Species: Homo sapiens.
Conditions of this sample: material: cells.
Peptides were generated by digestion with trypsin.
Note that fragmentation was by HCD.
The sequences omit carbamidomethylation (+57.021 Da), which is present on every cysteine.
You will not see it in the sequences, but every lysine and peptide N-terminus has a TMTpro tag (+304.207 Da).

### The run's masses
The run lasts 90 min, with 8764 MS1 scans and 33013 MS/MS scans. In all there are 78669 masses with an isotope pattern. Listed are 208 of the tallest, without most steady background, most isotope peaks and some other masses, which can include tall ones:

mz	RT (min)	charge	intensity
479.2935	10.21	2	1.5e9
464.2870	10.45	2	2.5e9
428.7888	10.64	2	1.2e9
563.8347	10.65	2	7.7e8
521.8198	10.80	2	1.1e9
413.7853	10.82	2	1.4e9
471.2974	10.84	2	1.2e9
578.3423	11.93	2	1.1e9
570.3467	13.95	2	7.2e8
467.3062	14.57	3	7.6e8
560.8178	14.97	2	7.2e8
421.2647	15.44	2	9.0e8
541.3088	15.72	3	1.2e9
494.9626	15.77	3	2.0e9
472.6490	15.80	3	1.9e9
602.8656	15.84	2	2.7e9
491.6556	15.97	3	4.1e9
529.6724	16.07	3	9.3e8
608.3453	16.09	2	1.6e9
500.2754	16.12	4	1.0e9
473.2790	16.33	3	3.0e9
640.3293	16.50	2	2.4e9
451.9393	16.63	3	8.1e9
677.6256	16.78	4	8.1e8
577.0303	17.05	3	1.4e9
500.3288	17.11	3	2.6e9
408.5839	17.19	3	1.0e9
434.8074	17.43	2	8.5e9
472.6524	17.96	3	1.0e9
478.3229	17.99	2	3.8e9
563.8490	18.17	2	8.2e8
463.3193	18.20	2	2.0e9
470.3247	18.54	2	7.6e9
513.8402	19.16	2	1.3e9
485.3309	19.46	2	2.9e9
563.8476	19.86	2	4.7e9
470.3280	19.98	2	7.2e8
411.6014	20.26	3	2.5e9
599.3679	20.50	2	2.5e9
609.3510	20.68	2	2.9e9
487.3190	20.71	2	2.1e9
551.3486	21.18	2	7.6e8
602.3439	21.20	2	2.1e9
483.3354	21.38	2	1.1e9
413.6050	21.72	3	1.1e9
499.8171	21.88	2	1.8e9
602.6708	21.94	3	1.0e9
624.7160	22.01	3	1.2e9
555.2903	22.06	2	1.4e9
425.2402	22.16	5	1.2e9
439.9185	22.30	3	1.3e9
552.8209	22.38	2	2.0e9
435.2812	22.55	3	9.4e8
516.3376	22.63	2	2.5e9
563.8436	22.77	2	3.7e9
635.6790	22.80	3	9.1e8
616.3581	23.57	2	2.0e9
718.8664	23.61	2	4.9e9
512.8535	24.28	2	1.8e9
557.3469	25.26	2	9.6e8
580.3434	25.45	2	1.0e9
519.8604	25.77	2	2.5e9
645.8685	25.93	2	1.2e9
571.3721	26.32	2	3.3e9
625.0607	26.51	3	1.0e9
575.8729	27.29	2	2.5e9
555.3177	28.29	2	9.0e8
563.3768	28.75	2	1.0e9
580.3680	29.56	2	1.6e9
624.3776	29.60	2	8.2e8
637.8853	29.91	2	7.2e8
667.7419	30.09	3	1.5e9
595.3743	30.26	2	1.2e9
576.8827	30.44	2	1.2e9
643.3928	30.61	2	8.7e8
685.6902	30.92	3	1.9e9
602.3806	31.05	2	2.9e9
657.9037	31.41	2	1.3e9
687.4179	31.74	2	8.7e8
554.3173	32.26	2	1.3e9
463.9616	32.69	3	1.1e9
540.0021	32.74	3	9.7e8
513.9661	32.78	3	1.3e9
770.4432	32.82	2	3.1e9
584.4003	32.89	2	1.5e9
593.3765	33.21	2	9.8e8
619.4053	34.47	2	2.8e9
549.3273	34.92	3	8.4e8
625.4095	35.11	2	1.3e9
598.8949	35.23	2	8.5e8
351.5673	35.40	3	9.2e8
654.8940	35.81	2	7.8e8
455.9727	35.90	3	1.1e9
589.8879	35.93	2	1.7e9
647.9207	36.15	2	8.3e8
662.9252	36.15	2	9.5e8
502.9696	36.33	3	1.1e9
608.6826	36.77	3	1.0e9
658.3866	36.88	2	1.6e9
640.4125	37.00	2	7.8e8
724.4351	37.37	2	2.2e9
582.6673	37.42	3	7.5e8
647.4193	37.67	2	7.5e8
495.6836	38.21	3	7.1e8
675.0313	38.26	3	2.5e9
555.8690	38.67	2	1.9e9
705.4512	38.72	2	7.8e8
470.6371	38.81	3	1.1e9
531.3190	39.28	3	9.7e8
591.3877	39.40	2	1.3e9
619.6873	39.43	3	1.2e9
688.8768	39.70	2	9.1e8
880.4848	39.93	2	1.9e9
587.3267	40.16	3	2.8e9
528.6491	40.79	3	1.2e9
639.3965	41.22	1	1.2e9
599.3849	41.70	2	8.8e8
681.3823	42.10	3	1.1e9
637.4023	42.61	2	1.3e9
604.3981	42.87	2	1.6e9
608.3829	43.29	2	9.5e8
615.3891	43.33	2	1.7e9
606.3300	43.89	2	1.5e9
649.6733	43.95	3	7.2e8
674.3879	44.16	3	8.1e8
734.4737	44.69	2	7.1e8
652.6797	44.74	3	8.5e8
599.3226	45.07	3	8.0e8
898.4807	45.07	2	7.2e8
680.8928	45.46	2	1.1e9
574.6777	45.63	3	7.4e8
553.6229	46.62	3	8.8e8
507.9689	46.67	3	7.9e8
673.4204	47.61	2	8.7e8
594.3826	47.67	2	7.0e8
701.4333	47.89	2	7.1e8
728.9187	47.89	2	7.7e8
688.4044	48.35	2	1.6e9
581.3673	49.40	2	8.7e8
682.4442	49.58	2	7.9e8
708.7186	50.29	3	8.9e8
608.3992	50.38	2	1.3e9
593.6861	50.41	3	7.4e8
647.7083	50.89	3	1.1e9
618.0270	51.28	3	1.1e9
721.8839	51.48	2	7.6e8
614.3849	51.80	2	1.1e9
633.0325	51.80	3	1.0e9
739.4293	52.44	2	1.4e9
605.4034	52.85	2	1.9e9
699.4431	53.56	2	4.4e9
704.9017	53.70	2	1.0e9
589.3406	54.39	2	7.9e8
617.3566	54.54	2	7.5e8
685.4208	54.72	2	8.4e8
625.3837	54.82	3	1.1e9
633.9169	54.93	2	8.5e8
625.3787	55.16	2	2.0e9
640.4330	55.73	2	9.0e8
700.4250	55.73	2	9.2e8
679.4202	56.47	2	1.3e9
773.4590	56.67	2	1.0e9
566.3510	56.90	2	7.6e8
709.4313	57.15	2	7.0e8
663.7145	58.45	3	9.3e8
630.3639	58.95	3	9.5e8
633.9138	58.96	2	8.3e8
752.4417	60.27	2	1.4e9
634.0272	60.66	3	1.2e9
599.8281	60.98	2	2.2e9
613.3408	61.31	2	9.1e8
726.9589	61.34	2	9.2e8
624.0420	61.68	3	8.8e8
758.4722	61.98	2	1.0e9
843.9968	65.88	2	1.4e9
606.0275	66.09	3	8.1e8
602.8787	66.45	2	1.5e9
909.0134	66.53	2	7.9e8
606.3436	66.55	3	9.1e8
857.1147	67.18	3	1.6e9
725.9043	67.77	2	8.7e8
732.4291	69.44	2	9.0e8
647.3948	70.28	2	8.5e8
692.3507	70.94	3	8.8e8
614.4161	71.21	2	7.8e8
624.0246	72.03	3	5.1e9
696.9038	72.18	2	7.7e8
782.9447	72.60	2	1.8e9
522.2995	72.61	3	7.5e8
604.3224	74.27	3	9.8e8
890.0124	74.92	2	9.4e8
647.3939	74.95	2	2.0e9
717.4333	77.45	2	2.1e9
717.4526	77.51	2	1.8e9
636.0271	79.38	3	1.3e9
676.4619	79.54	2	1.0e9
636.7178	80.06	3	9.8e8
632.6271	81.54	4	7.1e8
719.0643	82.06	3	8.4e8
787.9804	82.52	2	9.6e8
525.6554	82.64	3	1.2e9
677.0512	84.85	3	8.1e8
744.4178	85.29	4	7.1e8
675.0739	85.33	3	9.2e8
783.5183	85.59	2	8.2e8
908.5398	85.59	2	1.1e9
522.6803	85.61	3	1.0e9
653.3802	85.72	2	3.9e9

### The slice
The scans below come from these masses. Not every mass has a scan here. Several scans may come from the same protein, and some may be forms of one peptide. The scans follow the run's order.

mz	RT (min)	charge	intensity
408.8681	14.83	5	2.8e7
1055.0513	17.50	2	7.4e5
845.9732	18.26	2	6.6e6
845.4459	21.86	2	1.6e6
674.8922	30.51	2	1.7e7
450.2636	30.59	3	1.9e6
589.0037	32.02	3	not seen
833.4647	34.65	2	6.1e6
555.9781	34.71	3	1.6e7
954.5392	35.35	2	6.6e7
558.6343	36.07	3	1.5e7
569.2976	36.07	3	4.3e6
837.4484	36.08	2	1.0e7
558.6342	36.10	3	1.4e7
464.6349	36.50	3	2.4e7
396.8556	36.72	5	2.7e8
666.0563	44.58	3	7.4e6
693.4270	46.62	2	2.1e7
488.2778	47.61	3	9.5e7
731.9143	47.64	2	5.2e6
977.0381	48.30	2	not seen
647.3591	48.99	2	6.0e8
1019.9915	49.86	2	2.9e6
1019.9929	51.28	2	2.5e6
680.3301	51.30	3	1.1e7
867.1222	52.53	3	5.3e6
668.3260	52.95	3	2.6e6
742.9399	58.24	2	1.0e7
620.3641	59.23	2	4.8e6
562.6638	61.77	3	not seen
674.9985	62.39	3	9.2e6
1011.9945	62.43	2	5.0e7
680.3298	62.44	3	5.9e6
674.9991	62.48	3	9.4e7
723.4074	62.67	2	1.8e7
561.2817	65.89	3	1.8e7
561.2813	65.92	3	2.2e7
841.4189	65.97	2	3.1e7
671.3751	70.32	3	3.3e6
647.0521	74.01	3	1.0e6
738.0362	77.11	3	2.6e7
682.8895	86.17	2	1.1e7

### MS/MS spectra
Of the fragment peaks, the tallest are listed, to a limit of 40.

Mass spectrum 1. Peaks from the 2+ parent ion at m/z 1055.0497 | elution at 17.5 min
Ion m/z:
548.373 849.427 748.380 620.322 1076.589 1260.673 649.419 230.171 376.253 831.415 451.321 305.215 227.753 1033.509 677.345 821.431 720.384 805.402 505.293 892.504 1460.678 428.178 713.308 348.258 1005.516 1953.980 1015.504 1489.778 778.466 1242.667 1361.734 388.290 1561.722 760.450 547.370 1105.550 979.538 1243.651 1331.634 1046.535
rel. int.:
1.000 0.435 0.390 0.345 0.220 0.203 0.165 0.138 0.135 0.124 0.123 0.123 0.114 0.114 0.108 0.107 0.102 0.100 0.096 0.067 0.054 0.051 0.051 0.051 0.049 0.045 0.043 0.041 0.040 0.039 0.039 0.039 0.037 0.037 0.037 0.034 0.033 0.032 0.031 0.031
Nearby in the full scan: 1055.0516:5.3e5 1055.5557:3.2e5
Peak annotations: y1+ at 451.321, y2+ at 548.373, y3+ at 649.419, y4+ at 778.466, y5+ at 892.504, y6+ at 979.538, y7+ at 1076.589, y9+ at 1260.673, y10+ at 1361.734, y12+ at 1489.778, b1+ at 376.253, b2+ at 505.293, b3+ at 620.322, b4+ at 677.345, b5+ at 748.380, b6+ at 849.427, b8+ at 1033.509, b11+ at 1331.634, b12+ at 1460.678, b13+ at 1561.722, y4-H2O+ at 760.450, y9-H2O+ at 1242.667, y9-NH3+ at 1243.651, b6-H2O+ at 831.415, b8-H2O+ at 1015.504, a1+ at 348.258, a5+ at 720.384, a6+ at 821.431, a8+ at 1005.516, prec-NH3++ at 1046.535, int. PSNE at 428.178, cleaved tag at 305.215
Interpretation: AEDGATPSPSNETPK 99%

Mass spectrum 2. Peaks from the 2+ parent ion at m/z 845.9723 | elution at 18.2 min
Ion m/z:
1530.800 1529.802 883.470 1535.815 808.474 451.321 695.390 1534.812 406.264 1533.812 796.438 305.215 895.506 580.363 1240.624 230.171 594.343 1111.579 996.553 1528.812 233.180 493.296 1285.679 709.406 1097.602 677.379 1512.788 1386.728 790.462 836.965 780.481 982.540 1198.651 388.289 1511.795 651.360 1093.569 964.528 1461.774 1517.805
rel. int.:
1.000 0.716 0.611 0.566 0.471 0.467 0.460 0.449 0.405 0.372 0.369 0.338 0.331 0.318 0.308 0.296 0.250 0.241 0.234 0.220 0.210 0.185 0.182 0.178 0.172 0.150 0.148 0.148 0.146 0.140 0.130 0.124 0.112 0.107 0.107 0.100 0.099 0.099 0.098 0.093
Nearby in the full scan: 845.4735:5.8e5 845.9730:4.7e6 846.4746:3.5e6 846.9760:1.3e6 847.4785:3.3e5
Peak annotations: y1+ at 451.321, y2+ at 580.363, y3+ at 709.406, y4+ at 796.438, y5+ at 883.470, y6+ at 996.553, y7+ at 1097.602, y8+ at 1198.651, y9+ at 1285.679, b1+ at 406.264, b2+ at 493.296, b3+ at 594.343, b4+ at 695.390, b5+ at 808.474, b6+ at 895.506, b7+ at 982.540, b8+ at 1111.579, b9+ at 1240.624, b4-H2O+ at 677.379, b5-H2O+ at 790.462, b7-H2O+ at 964.528, b8-H2O+ at 1093.569, a5+ at 780.481, prec-H2O++ at 836.965, cleaved tag at 305.215
Interpretation: TSTTLSSEEK 99%

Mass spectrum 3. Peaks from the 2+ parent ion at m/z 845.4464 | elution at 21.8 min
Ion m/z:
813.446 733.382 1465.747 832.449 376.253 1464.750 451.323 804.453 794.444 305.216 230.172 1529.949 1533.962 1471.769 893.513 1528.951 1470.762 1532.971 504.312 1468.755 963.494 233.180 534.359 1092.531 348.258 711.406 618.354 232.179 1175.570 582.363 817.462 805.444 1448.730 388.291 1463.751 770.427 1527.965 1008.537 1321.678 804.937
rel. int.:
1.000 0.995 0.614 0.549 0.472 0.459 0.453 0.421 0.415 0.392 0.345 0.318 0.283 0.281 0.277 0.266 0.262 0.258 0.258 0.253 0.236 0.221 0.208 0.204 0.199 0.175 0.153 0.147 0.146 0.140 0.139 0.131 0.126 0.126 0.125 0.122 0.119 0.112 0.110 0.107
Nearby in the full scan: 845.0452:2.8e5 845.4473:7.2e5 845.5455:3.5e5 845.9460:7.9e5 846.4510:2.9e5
Peak annotations: y1+ at 451.323, y2+ at 582.363, y3+ at 711.406, b1+ at 376.253, b2+ at 504.312, b3+ at 618.354, b4+ at 733.382, b5+ at 832.449, y4-CH4SO+ at 794.444, y5-CH4SO+ at 893.513, y6-CH4SO+ at 1008.537, b8-CH4SO+ at 1175.570, a1+ at 348.258, a5+ at 804.453, prec-CH4SO++ at 813.446, cleaved tag at 305.216
Interpretation: AQNDVM[Oxidation]EMK 80%; else AQNDVMEM[Oxidation]K 20%

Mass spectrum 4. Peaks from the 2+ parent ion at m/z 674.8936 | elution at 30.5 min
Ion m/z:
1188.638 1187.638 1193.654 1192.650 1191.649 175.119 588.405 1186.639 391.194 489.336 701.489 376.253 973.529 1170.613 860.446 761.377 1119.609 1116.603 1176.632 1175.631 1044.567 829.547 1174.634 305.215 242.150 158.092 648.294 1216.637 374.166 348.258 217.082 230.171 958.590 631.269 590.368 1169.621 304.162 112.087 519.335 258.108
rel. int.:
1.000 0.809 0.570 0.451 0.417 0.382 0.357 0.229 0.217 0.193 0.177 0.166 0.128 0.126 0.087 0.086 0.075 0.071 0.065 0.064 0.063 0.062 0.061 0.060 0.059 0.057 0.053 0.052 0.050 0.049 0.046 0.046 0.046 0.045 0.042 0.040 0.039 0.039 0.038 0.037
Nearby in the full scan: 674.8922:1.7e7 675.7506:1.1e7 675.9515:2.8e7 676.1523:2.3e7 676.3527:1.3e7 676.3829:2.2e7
Peak annotations: y1+ at 175.119, y2+ at 304.162, y3+ at 391.194, y5+ at 648.294, y6+ at 761.377, y7+ at 860.446, y8+ at 973.529, b1+ at 376.253, b2+ at 489.336, b3+ at 588.405, b4+ at 701.489, b5+ at 829.547, b6+ at 958.590, y1-NH3+ at 158.092, y3-NH3+ at 374.166, y5-NH3+ at 631.269, a1+ at 348.258, immonium R-NH3 at 112.087, cleaved tag at 305.215
Interpretation: ALVIQESER 99%

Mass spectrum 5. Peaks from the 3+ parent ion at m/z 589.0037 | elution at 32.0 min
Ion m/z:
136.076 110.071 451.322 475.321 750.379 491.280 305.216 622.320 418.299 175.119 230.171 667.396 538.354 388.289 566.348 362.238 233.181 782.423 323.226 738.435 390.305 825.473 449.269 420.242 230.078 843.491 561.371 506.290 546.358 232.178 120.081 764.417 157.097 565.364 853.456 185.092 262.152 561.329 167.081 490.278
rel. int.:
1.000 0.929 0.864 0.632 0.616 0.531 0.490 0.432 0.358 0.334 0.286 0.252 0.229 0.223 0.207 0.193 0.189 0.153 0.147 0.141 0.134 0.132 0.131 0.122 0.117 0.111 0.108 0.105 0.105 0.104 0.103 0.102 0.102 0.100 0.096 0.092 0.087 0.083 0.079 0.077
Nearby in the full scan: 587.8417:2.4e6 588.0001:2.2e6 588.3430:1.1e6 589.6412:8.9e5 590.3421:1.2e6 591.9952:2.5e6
Peak annotations: y1+ at 451.322, y2+ at 566.348, y3+ at 667.396, y4+ at 738.435, y5+ at 825.473, b1+ at 418.299, b2+ at 475.321, b6+ at 843.491, a1+ at 390.305, cleaved tag at 305.216
Interpretation: IGPPSSPSATDK 99%

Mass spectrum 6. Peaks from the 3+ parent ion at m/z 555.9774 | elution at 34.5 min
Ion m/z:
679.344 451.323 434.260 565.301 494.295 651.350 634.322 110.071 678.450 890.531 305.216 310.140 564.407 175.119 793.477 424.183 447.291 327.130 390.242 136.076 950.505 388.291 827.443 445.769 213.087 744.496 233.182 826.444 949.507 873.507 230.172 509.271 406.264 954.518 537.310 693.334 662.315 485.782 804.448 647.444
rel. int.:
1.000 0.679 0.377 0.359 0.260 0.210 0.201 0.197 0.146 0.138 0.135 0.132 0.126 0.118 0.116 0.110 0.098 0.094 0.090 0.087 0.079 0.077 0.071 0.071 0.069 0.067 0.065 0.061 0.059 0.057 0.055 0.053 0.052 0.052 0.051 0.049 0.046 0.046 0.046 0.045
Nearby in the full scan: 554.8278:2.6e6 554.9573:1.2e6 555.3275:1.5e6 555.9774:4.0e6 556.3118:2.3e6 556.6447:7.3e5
Peak annotations: y1+ at 451.323, y2+ at 564.407, y3+ at 678.450, y4+ at 793.477, y5+ at 890.531, y5++ at 445.769, y6++ at 494.295, b1+ at 434.260, b2+ at 565.301, b3+ at 679.344, y5-NH3+ at 873.507, y6-NH3++ at 485.782, b3-NH3+ at 662.315, a1+ at 406.264, a2+ at 537.310, a3+ at 651.350, int. PD at 213.087, int. PPD at 310.140, int. PDN at 327.130, int. NPPD at 424.183, cleaved tag at 305.216
Interpretation: EMNPPDNIK 99%

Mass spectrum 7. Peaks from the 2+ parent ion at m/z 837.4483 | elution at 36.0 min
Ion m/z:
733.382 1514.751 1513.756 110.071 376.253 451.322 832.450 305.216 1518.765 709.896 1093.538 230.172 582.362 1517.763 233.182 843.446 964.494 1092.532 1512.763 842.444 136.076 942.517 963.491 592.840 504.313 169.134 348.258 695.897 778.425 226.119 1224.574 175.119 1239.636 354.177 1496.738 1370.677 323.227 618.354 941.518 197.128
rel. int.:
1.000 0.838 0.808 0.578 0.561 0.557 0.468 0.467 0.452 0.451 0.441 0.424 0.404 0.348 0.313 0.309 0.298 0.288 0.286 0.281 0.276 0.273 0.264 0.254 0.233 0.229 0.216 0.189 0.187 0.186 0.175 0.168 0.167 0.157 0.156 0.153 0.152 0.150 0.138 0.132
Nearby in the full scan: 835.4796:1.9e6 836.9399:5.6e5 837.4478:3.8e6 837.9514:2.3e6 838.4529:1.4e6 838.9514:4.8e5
Peak annotations: y1+ at 451.322, y2+ at 582.362, y4+ at 842.444, y5+ at 941.518, b1+ at 376.253, b2+ at 504.313, b3+ at 618.354, b4+ at 733.382, b5+ at 832.450, b6+ at 963.491, b7+ at 1092.532, a1+ at 348.258, cleaved tag at 305.216, b6+ isotope at 964.494
Interpretation: AQNDVMEMK 99%

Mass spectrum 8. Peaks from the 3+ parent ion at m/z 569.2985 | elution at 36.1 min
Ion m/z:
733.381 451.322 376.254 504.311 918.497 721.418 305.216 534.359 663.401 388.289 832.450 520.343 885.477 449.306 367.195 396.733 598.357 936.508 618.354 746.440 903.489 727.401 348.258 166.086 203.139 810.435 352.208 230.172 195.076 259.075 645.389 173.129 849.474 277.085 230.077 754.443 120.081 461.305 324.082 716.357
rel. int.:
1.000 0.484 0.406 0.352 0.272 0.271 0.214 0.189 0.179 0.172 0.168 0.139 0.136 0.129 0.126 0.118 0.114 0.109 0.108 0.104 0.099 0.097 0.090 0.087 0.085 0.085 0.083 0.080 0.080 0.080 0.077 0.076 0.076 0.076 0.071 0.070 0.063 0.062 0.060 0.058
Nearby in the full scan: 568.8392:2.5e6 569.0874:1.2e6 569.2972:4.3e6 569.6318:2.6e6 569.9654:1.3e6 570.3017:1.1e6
Compared with scan 7, the neutral mass is about 31.99 Da heavier. Shared peaks include scan 7's b1+, b2+, b3+, b4+, b5+ and y1+.
Peak annotations: y1+ at 451.322, y2+ at 598.357, y3+ at 727.401, b1+ at 376.254, b2+ at 504.311, b3+ at 618.354, b4+ at 733.381, b5+ at 832.450, y2-CH4SO+ at 534.359, y3-CH4SO+ at 663.401, y4-CH4SO+ at 810.435, b4-NH3+ at 716.357, a1+ at 348.258, int. ND at 230.077, int. M[Oxidation]E-H2O at 259.075, int. M[Oxidation]E at 277.085, cleaved tag at 305.216
Interpretation: AQNDVM[Oxidation]EM[Oxidation]K 99%

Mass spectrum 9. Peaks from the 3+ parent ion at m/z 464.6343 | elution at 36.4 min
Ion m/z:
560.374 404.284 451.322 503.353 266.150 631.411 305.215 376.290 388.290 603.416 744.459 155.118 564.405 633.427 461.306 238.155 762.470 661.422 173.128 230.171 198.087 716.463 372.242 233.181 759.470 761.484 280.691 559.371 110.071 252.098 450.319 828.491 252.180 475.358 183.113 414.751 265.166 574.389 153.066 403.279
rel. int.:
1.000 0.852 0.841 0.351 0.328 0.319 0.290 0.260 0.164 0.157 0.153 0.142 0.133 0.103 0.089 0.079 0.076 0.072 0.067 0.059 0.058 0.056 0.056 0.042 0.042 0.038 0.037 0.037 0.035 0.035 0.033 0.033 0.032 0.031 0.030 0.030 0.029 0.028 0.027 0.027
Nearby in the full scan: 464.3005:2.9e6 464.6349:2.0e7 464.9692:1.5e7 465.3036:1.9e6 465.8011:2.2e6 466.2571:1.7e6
Peak annotations: y1+ at 451.322, y2+ at 564.405, y3+ at 633.427, y4+ at 761.484, b1+ at 404.284, b2+ at 503.353, b3+ at 560.374, b4+ at 631.411, b5+ at 759.470, b6+ at 828.491, y4-NH3+ at 744.459, y4-H2O++ at 372.242, a1+ at 376.290, a2+ at 475.358, a4+ at 603.416, int. S[Dehydrated]L-CO at 155.118, int. S[Dehydrated]L at 183.113, int. QS[Dehydrated] at 198.087, cleaved tag at 305.215
Interpretation: VVGAQS[Dehydrated]LK 90%

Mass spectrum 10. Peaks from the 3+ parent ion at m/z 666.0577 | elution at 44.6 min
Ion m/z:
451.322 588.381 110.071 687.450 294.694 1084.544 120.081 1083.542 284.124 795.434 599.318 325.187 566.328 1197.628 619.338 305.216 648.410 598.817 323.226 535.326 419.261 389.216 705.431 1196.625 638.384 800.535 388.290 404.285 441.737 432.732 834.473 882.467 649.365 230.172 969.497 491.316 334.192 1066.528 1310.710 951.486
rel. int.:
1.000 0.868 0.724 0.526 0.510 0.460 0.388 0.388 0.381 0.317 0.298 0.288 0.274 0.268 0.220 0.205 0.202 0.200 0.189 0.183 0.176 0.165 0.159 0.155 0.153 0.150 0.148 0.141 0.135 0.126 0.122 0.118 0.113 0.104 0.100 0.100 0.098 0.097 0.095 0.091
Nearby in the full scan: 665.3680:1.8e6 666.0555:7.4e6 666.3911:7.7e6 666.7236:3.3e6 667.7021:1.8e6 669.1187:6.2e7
Peak annotations: y1+ at 451.322, y2+ at 588.381, y2++ at 294.694, y3+ at 687.450, y4+ at 800.535, b1+ at 419.261, b2+ at 566.328, b4+ at 795.434, b5+ at 882.467, b6+ at 969.497, b7+ at 1083.542, b8+ at 1196.625, b3-H2O+ at 649.365, b6-H2O+ at 951.486, immonium H at 110.071, immonium F at 120.081, cleaved tag at 305.216, b7+ isotope at 1084.544
Interpretation: NFTQSSNLIVHK 99%

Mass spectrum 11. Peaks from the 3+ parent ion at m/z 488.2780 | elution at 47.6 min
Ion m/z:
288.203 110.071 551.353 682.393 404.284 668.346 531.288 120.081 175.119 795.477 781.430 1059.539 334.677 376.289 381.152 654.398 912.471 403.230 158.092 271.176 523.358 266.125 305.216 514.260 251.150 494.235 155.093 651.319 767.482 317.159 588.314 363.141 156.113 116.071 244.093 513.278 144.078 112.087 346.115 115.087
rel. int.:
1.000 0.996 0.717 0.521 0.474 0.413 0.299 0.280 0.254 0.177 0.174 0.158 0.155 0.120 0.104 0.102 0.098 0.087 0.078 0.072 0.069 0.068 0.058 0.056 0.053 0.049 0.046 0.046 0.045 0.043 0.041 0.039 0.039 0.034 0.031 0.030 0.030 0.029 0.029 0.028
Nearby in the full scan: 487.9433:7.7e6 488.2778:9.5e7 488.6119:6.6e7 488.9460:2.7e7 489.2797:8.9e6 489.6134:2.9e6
Peak annotations: y1+ at 175.119, y2+ at 288.203, y3+ at 403.230, y4+ at 531.288, y5+ at 668.346, y5++ at 334.677, y6+ at 781.430, y7+ at 912.471, y8+ at 1059.539, b1+ at 404.284, b2+ at 551.353, b3+ at 682.393, b4+ at 795.477, b7++ at 588.314, y1-NH3+ at 158.092, y2-NH3+ at 271.176, y4-H2O+ at 513.278, y4-NH3+ at 514.260, y5-NH3+ at 651.319, a1+ at 376.289, a2+ at 523.358, a3+ at 654.398, a4+ at 767.482, int. QD at 244.093, int. LH at 251.150, int. HQ at 266.125, int. HQD at 381.152, int. LHQD at 494.235, immonium H at 110.071, immonium R-NH3 at 112.087, immonium F at 120.081, cleaved tag at 305.216
Interpretation: VFMLHQDLR 99%

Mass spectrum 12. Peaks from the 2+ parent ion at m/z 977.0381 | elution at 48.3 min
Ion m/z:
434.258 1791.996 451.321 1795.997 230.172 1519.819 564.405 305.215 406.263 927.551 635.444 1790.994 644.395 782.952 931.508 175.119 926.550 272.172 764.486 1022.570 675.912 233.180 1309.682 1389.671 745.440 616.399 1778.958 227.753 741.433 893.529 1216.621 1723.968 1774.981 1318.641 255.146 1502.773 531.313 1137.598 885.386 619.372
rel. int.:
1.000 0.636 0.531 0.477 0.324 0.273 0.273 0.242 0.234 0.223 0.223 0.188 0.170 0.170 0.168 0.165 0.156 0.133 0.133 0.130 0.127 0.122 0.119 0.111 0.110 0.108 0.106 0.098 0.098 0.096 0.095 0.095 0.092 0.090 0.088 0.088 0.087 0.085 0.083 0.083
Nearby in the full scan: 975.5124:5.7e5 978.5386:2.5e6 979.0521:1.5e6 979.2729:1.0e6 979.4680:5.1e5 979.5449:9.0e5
Peak annotations: y1+ at 451.321, y2+ at 564.405, y3+ at 635.444, y4+ at 764.486, y5+ at 893.529, y6+ at 1022.570, y7+ at 1137.598, y9+ at 1309.682, y11+ at 1519.819, b1+ at 434.258, b2+ at 531.313, b3+ at 644.395, b4+ at 745.440, b6+ at 931.508, b9+ at 1318.641, b10+ at 1389.671, a1+ at 406.263, a3+ at 616.399, cleaved tag at 305.215
Interpretation: EPLTADEEEALK 99%

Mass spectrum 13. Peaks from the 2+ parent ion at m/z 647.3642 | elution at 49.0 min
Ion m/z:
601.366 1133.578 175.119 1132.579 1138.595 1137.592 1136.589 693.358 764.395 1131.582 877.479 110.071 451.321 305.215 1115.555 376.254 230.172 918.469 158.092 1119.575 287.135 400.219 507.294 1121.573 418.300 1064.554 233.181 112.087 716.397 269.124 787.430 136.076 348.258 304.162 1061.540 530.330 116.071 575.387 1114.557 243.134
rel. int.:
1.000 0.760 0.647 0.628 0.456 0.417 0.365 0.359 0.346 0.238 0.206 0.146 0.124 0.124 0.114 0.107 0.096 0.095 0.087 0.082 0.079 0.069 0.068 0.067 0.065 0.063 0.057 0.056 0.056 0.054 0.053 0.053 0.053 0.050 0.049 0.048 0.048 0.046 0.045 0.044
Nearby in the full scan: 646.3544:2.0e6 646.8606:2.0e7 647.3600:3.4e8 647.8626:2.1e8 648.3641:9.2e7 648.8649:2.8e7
Peak annotations: y1+ at 175.119, y2+ at 304.162, y4+ at 530.330, y5+ at 601.366, y6+ at 716.397, y7+ at 787.430, y8+ at 918.469, b1+ at 376.254, b2+ at 507.294, b4+ at 693.358, b5+ at 764.395, b6+ at 877.479, y1-NH3+ at 158.092, y2-NH3+ at 287.135, y3-NH3+ at 400.219, a1+ at 348.258, int. LE at 243.134, immonium R-NH3 at 112.087, cleaved tag at 305.215
Interpretation: AMADALLER 99%

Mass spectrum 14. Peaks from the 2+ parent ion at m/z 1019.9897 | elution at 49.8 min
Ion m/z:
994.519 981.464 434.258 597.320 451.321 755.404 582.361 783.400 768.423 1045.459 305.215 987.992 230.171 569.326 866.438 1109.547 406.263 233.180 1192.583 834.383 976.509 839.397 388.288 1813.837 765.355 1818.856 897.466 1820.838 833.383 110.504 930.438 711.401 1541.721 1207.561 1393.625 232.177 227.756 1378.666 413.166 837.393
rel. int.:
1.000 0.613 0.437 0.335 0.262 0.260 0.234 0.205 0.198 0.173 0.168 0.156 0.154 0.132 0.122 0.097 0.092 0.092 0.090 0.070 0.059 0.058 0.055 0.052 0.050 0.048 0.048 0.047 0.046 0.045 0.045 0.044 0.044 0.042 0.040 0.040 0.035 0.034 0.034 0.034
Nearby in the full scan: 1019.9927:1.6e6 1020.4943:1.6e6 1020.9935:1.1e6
Peak annotations: y1+ at 451.321, y2+ at 582.361, y3+ at 711.401, y4+ at 768.423, y5+ at 897.466, y6+ at 994.519, y7+ at 1109.547, b1+ at 434.258, b2+ at 597.320, b3+ at 783.400, b4+ at 930.438, b5+ at 1045.459, y6-H2O+ at 976.509, y8-CH4SO+ at 1192.583, y9-CH4SO+ at 1378.666, y10-CH4SO+ at 1541.721, b4-CH4SO+ at 866.438, b5-CH4SO+ at 981.464, b7-CH4SO+ at 1207.561, b9-CH4SO+ at 1393.625, a1+ at 406.263, a2+ at 569.326, a3+ at 755.404, prec-CH4SO++ at 987.992, int. PEGE at 413.166, cleaved tag at 305.215
Interpretation: EYWM[Oxidation]DPEGEMK 99%

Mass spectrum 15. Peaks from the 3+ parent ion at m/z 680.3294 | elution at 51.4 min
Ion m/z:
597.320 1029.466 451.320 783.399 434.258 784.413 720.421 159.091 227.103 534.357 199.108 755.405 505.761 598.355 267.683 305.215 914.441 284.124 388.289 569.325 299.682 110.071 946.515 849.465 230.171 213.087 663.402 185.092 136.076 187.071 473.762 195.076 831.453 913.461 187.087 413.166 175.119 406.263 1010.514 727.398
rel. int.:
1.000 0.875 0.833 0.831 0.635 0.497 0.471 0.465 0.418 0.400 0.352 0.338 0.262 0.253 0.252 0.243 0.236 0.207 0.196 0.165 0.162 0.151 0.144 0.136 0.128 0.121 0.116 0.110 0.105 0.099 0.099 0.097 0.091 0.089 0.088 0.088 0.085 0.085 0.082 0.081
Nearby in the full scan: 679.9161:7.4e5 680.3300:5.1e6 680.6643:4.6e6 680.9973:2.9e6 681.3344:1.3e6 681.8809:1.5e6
Same neutral mass as scan 14, in a different charge state, but 2 min later. A modification may sit on another residue here, which would move the fragments between the two sites. Recurring here: scan 14's b1+, b2+, b3+ and y1+.
Peak annotations: y1+ at 451.320, y2+ at 598.355, y2++ at 299.682, y3+ at 727.398, y4+ at 784.413, y5+ at 913.461, y6+ at 1010.514, y6++ at 505.761, b1+ at 434.258, b2+ at 597.320, b3+ at 783.399, b4+ at 914.441, b5+ at 1029.466, y2-CH4SO+ at 534.357, y2-CH4SO++ at 267.683, y3-CH4SO+ at 663.402, y4-CH4SO+ at 720.421, y5-CH4SO+ at 849.465, y6-CH4SO+ at 946.515, y6-CH4SO++ at 473.762, a1+ at 406.263, a2+ at 569.325, a3+ at 755.405, int. DP-CO at 185.092, int. EG at 187.071, int. PE-CO at 199.108, int. DP at 213.087, int. PE at 227.103, int. PEG at 284.124, int. PEGE at 413.166, immonium Y at 136.076, immonium W at 159.091, cleaved tag at 305.215
Interpretation: EYWMDPEGEM[Oxidation]K 99%

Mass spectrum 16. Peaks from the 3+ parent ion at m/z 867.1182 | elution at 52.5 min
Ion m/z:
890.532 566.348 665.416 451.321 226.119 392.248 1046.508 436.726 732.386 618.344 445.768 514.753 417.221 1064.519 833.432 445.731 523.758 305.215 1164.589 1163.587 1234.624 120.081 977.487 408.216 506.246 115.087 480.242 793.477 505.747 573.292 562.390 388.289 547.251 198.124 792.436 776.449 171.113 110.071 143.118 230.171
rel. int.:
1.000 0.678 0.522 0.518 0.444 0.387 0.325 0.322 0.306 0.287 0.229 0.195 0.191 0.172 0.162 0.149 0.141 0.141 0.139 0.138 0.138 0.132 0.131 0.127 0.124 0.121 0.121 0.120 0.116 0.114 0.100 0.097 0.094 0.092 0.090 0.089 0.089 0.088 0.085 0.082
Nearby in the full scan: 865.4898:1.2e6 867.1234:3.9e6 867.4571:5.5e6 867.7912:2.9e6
Peak annotations: y1+ at 451.321, y2+ at 566.348, y3+ at 665.416, y4+ at 793.477, y5+ at 890.532, y5++ at 445.768, b1+ at 392.248, b3+ at 618.344, b4+ at 732.386, b5+ at 833.432, b7+ at 977.487, b8+ at 1064.519, b9+ at 1163.587, b10+ at 1234.624, y4-NH3+ at 776.449, b8-H2O+ at 1046.508, int. VA-CO at 143.118, int. VA at 171.113, int. PQ-CO at 198.124, int. PQ at 226.119, immonium F at 120.081, cleaved tag at 305.215, b9+ isotope at 1164.589
Interpretation: SPENTGSSVAVDNFPQVDK 90%

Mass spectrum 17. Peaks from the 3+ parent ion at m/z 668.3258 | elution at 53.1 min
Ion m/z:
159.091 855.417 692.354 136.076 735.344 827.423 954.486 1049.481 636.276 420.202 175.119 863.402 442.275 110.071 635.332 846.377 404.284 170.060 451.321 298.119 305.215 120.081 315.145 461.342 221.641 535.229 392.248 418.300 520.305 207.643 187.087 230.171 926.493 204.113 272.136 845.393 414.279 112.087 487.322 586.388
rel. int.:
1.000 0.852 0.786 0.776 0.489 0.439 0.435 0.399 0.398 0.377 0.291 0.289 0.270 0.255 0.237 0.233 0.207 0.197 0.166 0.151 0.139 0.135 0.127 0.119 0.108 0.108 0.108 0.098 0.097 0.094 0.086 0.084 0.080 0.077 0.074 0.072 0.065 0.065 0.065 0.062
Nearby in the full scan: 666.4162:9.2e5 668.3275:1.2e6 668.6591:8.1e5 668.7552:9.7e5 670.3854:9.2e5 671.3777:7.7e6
Peak annotations: y1+ at 175.119, y3+ at 420.202, y4+ at 535.229, y5+ at 636.276, y6+ at 735.344, y7+ at 863.402, y8+ at 1049.481, b1+ at 392.248, b2+ at 520.305, b3+ at 635.332, b4+ at 692.354, b5+ at 855.417, b6+ at 954.486, y2-NH3+ at 272.136, y7-H2O+ at 845.393, y7-NH3+ at 846.377, a5+ at 827.423, a6+ at 926.493, int. WQ at 315.145, immonium R-NH3 at 112.087, immonium Y at 136.076, immonium W at 159.091, cleaved tag at 305.215
Interpretation: SQDGYVWQVTDMNR 99%

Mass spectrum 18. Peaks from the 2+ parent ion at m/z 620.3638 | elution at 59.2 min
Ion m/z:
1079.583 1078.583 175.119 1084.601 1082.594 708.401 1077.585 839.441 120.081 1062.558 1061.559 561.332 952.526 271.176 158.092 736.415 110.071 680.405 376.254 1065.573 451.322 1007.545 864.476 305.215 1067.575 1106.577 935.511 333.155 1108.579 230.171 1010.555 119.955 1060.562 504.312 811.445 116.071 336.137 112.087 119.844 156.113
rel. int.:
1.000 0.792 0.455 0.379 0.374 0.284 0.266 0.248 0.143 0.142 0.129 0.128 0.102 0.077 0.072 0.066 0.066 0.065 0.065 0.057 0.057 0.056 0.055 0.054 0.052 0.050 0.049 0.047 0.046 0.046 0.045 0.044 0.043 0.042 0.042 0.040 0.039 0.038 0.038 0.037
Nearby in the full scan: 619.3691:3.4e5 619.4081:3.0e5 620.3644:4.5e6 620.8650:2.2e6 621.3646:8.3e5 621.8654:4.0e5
Peak annotations: y1+ at 175.119, y6+ at 736.415, y7+ at 864.476, b1+ at 376.254, b2+ at 504.312, b3+ at 561.332, b4+ at 708.401, b5+ at 839.441, b6+ at 952.526, y1-NH3+ at 158.092, y2-NH3+ at 271.176, a4+ at 680.405, a5+ at 811.445, int. QGF at 333.155, int. GFM at 336.137, immonium R-NH3 at 112.087, immonium F at 120.081, cleaved tag at 305.215
Interpretation: AQGFMLLR 99%

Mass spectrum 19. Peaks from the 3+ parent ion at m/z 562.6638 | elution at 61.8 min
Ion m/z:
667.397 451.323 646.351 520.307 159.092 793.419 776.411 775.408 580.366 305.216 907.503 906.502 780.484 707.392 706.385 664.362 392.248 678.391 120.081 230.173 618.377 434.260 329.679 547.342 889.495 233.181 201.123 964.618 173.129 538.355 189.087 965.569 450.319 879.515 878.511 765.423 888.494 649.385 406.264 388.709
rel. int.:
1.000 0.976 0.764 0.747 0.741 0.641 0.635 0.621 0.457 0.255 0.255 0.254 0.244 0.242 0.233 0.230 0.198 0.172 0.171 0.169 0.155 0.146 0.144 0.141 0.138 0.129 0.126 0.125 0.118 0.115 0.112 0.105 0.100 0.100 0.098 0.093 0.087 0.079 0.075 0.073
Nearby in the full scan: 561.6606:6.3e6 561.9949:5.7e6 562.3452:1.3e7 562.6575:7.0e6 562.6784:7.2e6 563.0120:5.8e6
Peak annotations: y1+ at 451.323, y2+ at 580.366, y3+ at 667.397, y4+ at 780.484, b1+ at 392.248, b2+ at 520.307, b3+ at 706.385, b4+ at 793.419, b5+ at 906.502, y3-H2O+ at 649.385, b4-H2O+ at 775.408, b5-H2O+ at 888.494, a3+ at 678.391, a4+ at 765.423, a5+ at 878.511, int. SL-CO at 173.129, int. SL at 201.123, immonium W at 159.092, cleaved tag at 305.216, a5+ isotope at 879.515, b5+ isotope at 907.503
Interpretation: SQWSLLSEK 99%

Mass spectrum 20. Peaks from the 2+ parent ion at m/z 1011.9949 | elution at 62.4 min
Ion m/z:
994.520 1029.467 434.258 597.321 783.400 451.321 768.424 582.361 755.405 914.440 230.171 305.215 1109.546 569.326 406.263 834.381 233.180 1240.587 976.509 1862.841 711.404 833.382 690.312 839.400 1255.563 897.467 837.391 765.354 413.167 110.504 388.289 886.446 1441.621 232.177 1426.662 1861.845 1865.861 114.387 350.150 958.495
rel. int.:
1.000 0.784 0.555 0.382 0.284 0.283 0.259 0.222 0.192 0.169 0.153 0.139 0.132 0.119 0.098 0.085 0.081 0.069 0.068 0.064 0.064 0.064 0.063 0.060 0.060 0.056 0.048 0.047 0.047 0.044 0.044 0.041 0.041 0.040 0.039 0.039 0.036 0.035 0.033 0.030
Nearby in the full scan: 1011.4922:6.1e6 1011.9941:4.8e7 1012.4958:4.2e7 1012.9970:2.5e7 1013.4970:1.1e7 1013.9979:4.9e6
Relative to scan 14, the neutral mass is about 15.99 Da lighter. Shared peaks include scan 14's b3+, y1+, y2+, y3+, y4+, y5+, y6+ and y7+. Moved by the same mass: scan 14's b4+ to 914.440, b5+ to 1029.467.
Peak annotations: y1+ at 451.321, y2+ at 582.361, y3+ at 711.404, y4+ at 768.424, y5+ at 897.467, y6+ at 994.520, y7+ at 1109.546, y8+ at 1240.587, y9+ at 1426.662, b1+ at 434.258, b2+ at 597.321, b3+ at 783.400, b4+ at 914.440, b5+ at 1029.467, b7+ at 1255.563, b9+ at 1441.621, y6-H2O+ at 976.509, a1+ at 406.263, a2+ at 569.326, a3+ at 755.405, a4+ at 886.446, int. YW at 350.150, int. PEGE at 413.167, cleaved tag at 305.215
Interpretation: EYWMDPEGEMK 99%

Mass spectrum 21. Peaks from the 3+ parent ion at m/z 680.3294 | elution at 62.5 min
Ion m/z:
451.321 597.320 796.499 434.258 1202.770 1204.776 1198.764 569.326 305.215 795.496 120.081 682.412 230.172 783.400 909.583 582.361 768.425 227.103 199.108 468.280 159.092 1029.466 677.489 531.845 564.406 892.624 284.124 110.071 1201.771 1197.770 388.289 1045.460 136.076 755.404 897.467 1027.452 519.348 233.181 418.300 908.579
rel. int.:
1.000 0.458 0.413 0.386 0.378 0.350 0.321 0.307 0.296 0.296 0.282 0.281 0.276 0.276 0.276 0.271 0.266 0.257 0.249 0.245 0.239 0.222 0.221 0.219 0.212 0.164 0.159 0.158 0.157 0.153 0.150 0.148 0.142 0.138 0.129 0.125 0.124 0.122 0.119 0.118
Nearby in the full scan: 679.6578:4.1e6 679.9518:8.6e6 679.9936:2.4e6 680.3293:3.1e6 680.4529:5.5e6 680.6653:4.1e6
Same precursor as scan 15, but 11 min later. A modification may sit on another residue here, which would move the fragments between the two sites. The peaks in common include scan 15's b1+, b2+, b3+ and y1+.
Peak annotations: y1+ at 451.321, y2+ at 582.361, y4+ at 768.425, y5+ at 897.467, b1+ at 434.258, b2+ at 597.320, b3+ at 783.400, b5+ at 1045.460, b5-H2O+ at 1027.452, a2+ at 569.326, a3+ at 755.404, int. PEG at 284.124, immonium Y at 136.076, immonium W at 159.092, cleaved tag at 305.215
Interpretation: EYWM[Oxidation]DPEGEMK 99%

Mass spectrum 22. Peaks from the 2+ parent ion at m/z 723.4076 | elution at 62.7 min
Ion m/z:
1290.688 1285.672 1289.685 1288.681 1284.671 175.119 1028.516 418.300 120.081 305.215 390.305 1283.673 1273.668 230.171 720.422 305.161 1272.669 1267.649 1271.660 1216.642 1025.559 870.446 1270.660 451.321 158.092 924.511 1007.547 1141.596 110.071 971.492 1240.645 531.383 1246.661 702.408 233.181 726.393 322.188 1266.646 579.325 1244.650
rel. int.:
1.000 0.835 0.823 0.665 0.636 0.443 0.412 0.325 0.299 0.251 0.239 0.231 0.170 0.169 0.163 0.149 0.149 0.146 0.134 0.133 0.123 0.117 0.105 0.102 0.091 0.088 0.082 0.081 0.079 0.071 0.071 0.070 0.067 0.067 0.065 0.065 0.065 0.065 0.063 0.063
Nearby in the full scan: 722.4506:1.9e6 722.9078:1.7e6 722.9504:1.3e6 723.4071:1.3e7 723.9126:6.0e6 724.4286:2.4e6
Peak annotations: y1+ at 175.119, y2+ at 322.188, y5+ at 579.325, y6+ at 726.393, y8+ at 870.446, y9+ at 971.492, y10+ at 1028.516, b1+ at 418.300, b5+ at 720.422, b7+ at 924.511, b8+ at 1025.559, y1-NH3+ at 158.092, y2-NH3+ at 305.161, b5-H2O+ at 702.408, b8-H2O+ at 1007.547, a1+ at 390.305, immonium F at 120.081, cleaved tag at 305.215
Interpretation: IGTGSFGTVFR 99%

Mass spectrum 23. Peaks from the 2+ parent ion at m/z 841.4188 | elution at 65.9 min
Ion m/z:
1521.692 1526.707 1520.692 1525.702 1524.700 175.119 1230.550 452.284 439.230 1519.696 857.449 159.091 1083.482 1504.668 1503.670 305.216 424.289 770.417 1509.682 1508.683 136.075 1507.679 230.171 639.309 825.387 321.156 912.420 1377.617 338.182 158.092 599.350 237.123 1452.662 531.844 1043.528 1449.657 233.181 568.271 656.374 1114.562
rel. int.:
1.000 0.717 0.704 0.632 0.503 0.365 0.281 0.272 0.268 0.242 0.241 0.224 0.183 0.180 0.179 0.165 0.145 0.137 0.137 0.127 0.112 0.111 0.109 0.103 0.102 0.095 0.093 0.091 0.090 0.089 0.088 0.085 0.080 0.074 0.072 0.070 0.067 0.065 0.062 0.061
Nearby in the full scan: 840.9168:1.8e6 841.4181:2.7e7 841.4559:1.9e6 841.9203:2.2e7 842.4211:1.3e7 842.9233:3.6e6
Peak annotations: y1+ at 175.119, y2+ at 338.182, y3+ at 439.230, y4+ at 568.271, y5+ at 639.309, y6+ at 825.387, y7+ at 912.420, y9+ at 1083.482, y10+ at 1230.550, b1+ at 452.284, b2+ at 599.350, b3+ at 656.374, b4+ at 770.417, b5+ at 857.449, b6+ at 1043.528, b7+ at 1114.562, y1-NH3+ at 158.092, y2-NH3+ at 321.156, a1+ at 424.289, immonium Y at 136.075, immonium W at 159.091, cleaved tag at 305.216
Interpretation: FFGNSWAETYR 99%

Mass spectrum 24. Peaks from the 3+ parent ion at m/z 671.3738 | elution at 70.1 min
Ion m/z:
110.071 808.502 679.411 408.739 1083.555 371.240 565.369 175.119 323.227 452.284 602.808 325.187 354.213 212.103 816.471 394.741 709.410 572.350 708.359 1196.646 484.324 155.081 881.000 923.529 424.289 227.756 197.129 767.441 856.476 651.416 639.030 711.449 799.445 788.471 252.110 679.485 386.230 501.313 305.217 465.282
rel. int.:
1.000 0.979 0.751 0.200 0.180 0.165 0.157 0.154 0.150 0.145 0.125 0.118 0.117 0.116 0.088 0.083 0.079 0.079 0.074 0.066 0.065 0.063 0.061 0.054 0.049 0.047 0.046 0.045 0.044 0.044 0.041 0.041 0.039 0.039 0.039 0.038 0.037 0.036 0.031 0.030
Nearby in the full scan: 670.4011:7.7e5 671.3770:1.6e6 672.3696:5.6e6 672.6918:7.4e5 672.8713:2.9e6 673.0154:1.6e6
Peak annotations: y1+ at 175.119, y3+ at 371.240, y4+ at 484.324, y6+ at 711.449, y7+ at 808.502, y8+ at 923.529, y9+ at 1083.555, y10+ at 1196.646, b1+ at 452.284, b2+ at 565.369, b3+ at 679.411, b4+ at 816.471, b4++ at 408.739, b5++ at 465.282, b7++ at 602.808, b9++ at 708.359, y3-NH3+ at 354.213, b4-NH3+ at 799.445, a1+ at 424.289, a3+ at 651.416, a4+ at 788.471, int. PV at 197.129, int. PN at 212.103, int. NH at 252.110, int. PNI at 325.187, immonium H at 110.071, cleaved tag at 305.217
Interpretation: FINHLCDPNIIPVR 99%

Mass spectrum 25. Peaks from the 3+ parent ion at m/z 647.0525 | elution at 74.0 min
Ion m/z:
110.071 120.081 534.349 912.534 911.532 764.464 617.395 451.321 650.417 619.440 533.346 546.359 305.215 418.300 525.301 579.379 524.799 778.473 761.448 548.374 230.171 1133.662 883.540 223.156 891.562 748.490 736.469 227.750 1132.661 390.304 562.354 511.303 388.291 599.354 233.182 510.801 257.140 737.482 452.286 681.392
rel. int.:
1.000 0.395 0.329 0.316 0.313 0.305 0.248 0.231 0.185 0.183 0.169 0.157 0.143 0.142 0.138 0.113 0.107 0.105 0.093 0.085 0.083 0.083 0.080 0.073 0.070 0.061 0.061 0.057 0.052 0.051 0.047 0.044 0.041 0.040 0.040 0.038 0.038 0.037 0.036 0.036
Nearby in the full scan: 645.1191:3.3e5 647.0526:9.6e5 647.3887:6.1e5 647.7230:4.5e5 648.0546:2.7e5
Peak annotations: y1+ at 451.321, y2+ at 579.379, y3+ at 650.417, y4+ at 778.473, y5+ at 891.562, b1+ at 418.300, b2+ at 546.359, b3+ at 617.395, b4+ at 764.464, b5+ at 911.532, b6++ at 524.799, y2-NH3+ at 562.354, y4-NH3+ at 761.448, a1+ at 390.304, a4+ at 736.469, a5+ at 883.540, immonium H at 110.071, immonium F at 120.081, cleaved tag at 305.215, b6++ isotope at 525.301, b5+ isotope at 912.534
Interpretation: LQAFFHIQAQK 99%

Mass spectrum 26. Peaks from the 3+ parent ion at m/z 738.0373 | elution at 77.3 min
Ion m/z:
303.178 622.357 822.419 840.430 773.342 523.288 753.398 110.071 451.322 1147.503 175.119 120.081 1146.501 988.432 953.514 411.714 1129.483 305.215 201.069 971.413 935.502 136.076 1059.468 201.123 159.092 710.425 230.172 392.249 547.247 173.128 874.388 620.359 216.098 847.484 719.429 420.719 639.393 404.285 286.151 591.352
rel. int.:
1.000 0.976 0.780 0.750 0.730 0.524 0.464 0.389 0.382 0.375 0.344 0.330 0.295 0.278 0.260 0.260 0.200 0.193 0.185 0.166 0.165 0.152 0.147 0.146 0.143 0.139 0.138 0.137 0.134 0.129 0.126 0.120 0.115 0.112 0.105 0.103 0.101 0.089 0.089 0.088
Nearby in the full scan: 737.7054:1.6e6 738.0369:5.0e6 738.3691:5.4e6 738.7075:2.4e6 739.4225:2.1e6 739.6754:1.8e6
Peak annotations: y1+ at 175.119, y2+ at 303.178, y4+ at 547.247, y6+ at 773.342, y7+ at 874.388, y8+ at 988.432, y9+ at 1059.468, y10+ at 1146.501, b1+ at 392.249, b2+ at 523.288, b3+ at 622.357, b4+ at 753.398, b5+ at 840.430, b6+ at 953.514, y2-NH3+ at 286.151, y8-NH3+ at 971.413, y10-NH3+ at 1129.483, b5-H2O+ at 822.419, b6-H2O+ at 935.502, int. SL-CO at 173.128, int. SL at 201.123, int. NT at 216.098, cleaved tag at 305.215, y10+ isotope at 1147.503
Interpretation: SMVMSLLSANTPEEDQR 99%

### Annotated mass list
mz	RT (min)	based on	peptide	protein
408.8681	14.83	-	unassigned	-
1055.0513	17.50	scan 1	AEDGATPSPSNETPK	MARCKS
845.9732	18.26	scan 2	TSTTLSSEEK	NSD2
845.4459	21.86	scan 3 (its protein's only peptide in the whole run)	AQNDVM[Oxidation]EMK (site uncertain)	BCAP29 (rests on one peptide)
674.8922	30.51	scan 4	ALVIQESER	EHMT2
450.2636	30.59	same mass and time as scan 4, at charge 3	ALVIQESER	EHMT2
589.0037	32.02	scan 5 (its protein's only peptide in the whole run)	IGPPSSPSATDK	EFR3A (rests on one peptide)
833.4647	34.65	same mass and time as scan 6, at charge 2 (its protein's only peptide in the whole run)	EMNPPDNIK	IL18 (rests on one peptide)
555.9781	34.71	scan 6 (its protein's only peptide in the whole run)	EMNPPDNIK	IL18 (rests on one peptide)
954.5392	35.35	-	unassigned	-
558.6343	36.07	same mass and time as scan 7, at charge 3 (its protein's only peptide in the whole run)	AQNDVMEMK	BCAP29 (rests on one peptide)
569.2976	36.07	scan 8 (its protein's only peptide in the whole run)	AQNDVM[Oxidation]EM[Oxidation]K	BCAP29 (rests on one peptide)
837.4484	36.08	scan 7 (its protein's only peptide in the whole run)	AQNDVMEMK	BCAP29 (rests on one peptide)
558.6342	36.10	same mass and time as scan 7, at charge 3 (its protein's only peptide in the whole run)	AQNDVMEMK	BCAP29 (rests on one peptide)
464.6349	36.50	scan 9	VVGAQS[Dehydrated]LK	PGD
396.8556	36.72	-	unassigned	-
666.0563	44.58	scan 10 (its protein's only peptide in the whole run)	NFTQSSNLIVHK	ZNF195 (rests on one peptide)
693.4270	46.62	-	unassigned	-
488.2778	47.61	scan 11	VFMLHQDLR	EHMT2
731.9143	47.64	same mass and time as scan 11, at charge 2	VFMLHQDLR	EHMT2
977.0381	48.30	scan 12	EPLTADEEEALK	BAZ1A
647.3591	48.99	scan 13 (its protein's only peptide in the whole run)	AMADALLER	SHMT2 (rests on one peptide)
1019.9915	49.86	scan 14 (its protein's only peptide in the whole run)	EYWM[Oxidation]DPEGEMK	SUB1 (rests on one peptide)
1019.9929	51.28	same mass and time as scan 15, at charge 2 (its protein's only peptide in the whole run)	EYWMDPEGEM[Oxidation]K	SUB1 (rests on one peptide)
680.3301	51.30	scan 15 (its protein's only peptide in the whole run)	EYWMDPEGEM[Oxidation]K	SUB1 (rests on one peptide)
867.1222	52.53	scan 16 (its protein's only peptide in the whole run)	SPENTGSSVAVDNFPQVDK	CCDC186 (rests on one peptide)
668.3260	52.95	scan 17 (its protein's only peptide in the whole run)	SQDGYVWQVTDMNR	RO60 (rests on one peptide)
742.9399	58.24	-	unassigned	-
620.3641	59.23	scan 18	AQGFMLLR	PGD
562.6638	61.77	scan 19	SQWSLLSEK	NSD2
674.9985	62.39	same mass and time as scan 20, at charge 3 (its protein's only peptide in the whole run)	EYWMDPEGEMK	SUB1 (rests on one peptide)
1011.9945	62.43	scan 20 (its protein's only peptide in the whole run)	EYWMDPEGEMK	SUB1 (rests on one peptide)
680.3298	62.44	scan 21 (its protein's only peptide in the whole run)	EYWM[Oxidation]DPEGEMK	SUB1 (rests on one peptide)
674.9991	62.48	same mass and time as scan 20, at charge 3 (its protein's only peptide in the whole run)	EYWMDPEGEMK	SUB1 (rests on one peptide)
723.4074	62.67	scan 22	IGTGSFGTVFR	ARAF
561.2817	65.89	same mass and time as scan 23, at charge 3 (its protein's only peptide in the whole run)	FFGNSWAETYR	AKR7A2 (rests on one peptide)
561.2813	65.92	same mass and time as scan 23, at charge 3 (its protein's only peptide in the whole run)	FFGNSWAETYR	AKR7A2 (rests on one peptide)
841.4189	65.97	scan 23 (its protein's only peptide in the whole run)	FFGNSWAETYR	AKR7A2 (rests on one peptide)
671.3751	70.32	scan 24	FINHLCDPNIIPVR	EHMT2
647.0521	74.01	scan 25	LQAFFHIQAQK	BAZ1A
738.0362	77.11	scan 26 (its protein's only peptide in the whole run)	SMVMSLLSANTPEEDQR	SMG9 (rests on one peptide)
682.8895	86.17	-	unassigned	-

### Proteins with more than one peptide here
- Scans 2 and 19: 2 peptides of Histone-lysine N-methyltransferase NSD2 (NSD2, O96028). These scans cover residues 489-497 and 1208-1217 of its 1365 residues.
- Scans 4, 11 and 24: 3 peptides of Histone-lysine N-methyltransferase EHMT2 (EHMT2, Q96KQ7). These scans cover residues 635-643 and 1110-1132 of its 1210 residues.
- Scans 9 and 18: 2 peptides of 6-phosphogluconate dehydrogenase, decarboxylating (PGD, P52209). These scans cover residues 52-59 and 336-343 of its 483 residues.
- Scans 12 and 25: 2 peptides of Bromodomain adjacent to zinc finger domain protein 1A (BAZ1A, Q9NRL2). These scans cover residues 768-779 and 1522-1532 of its 1556 residues.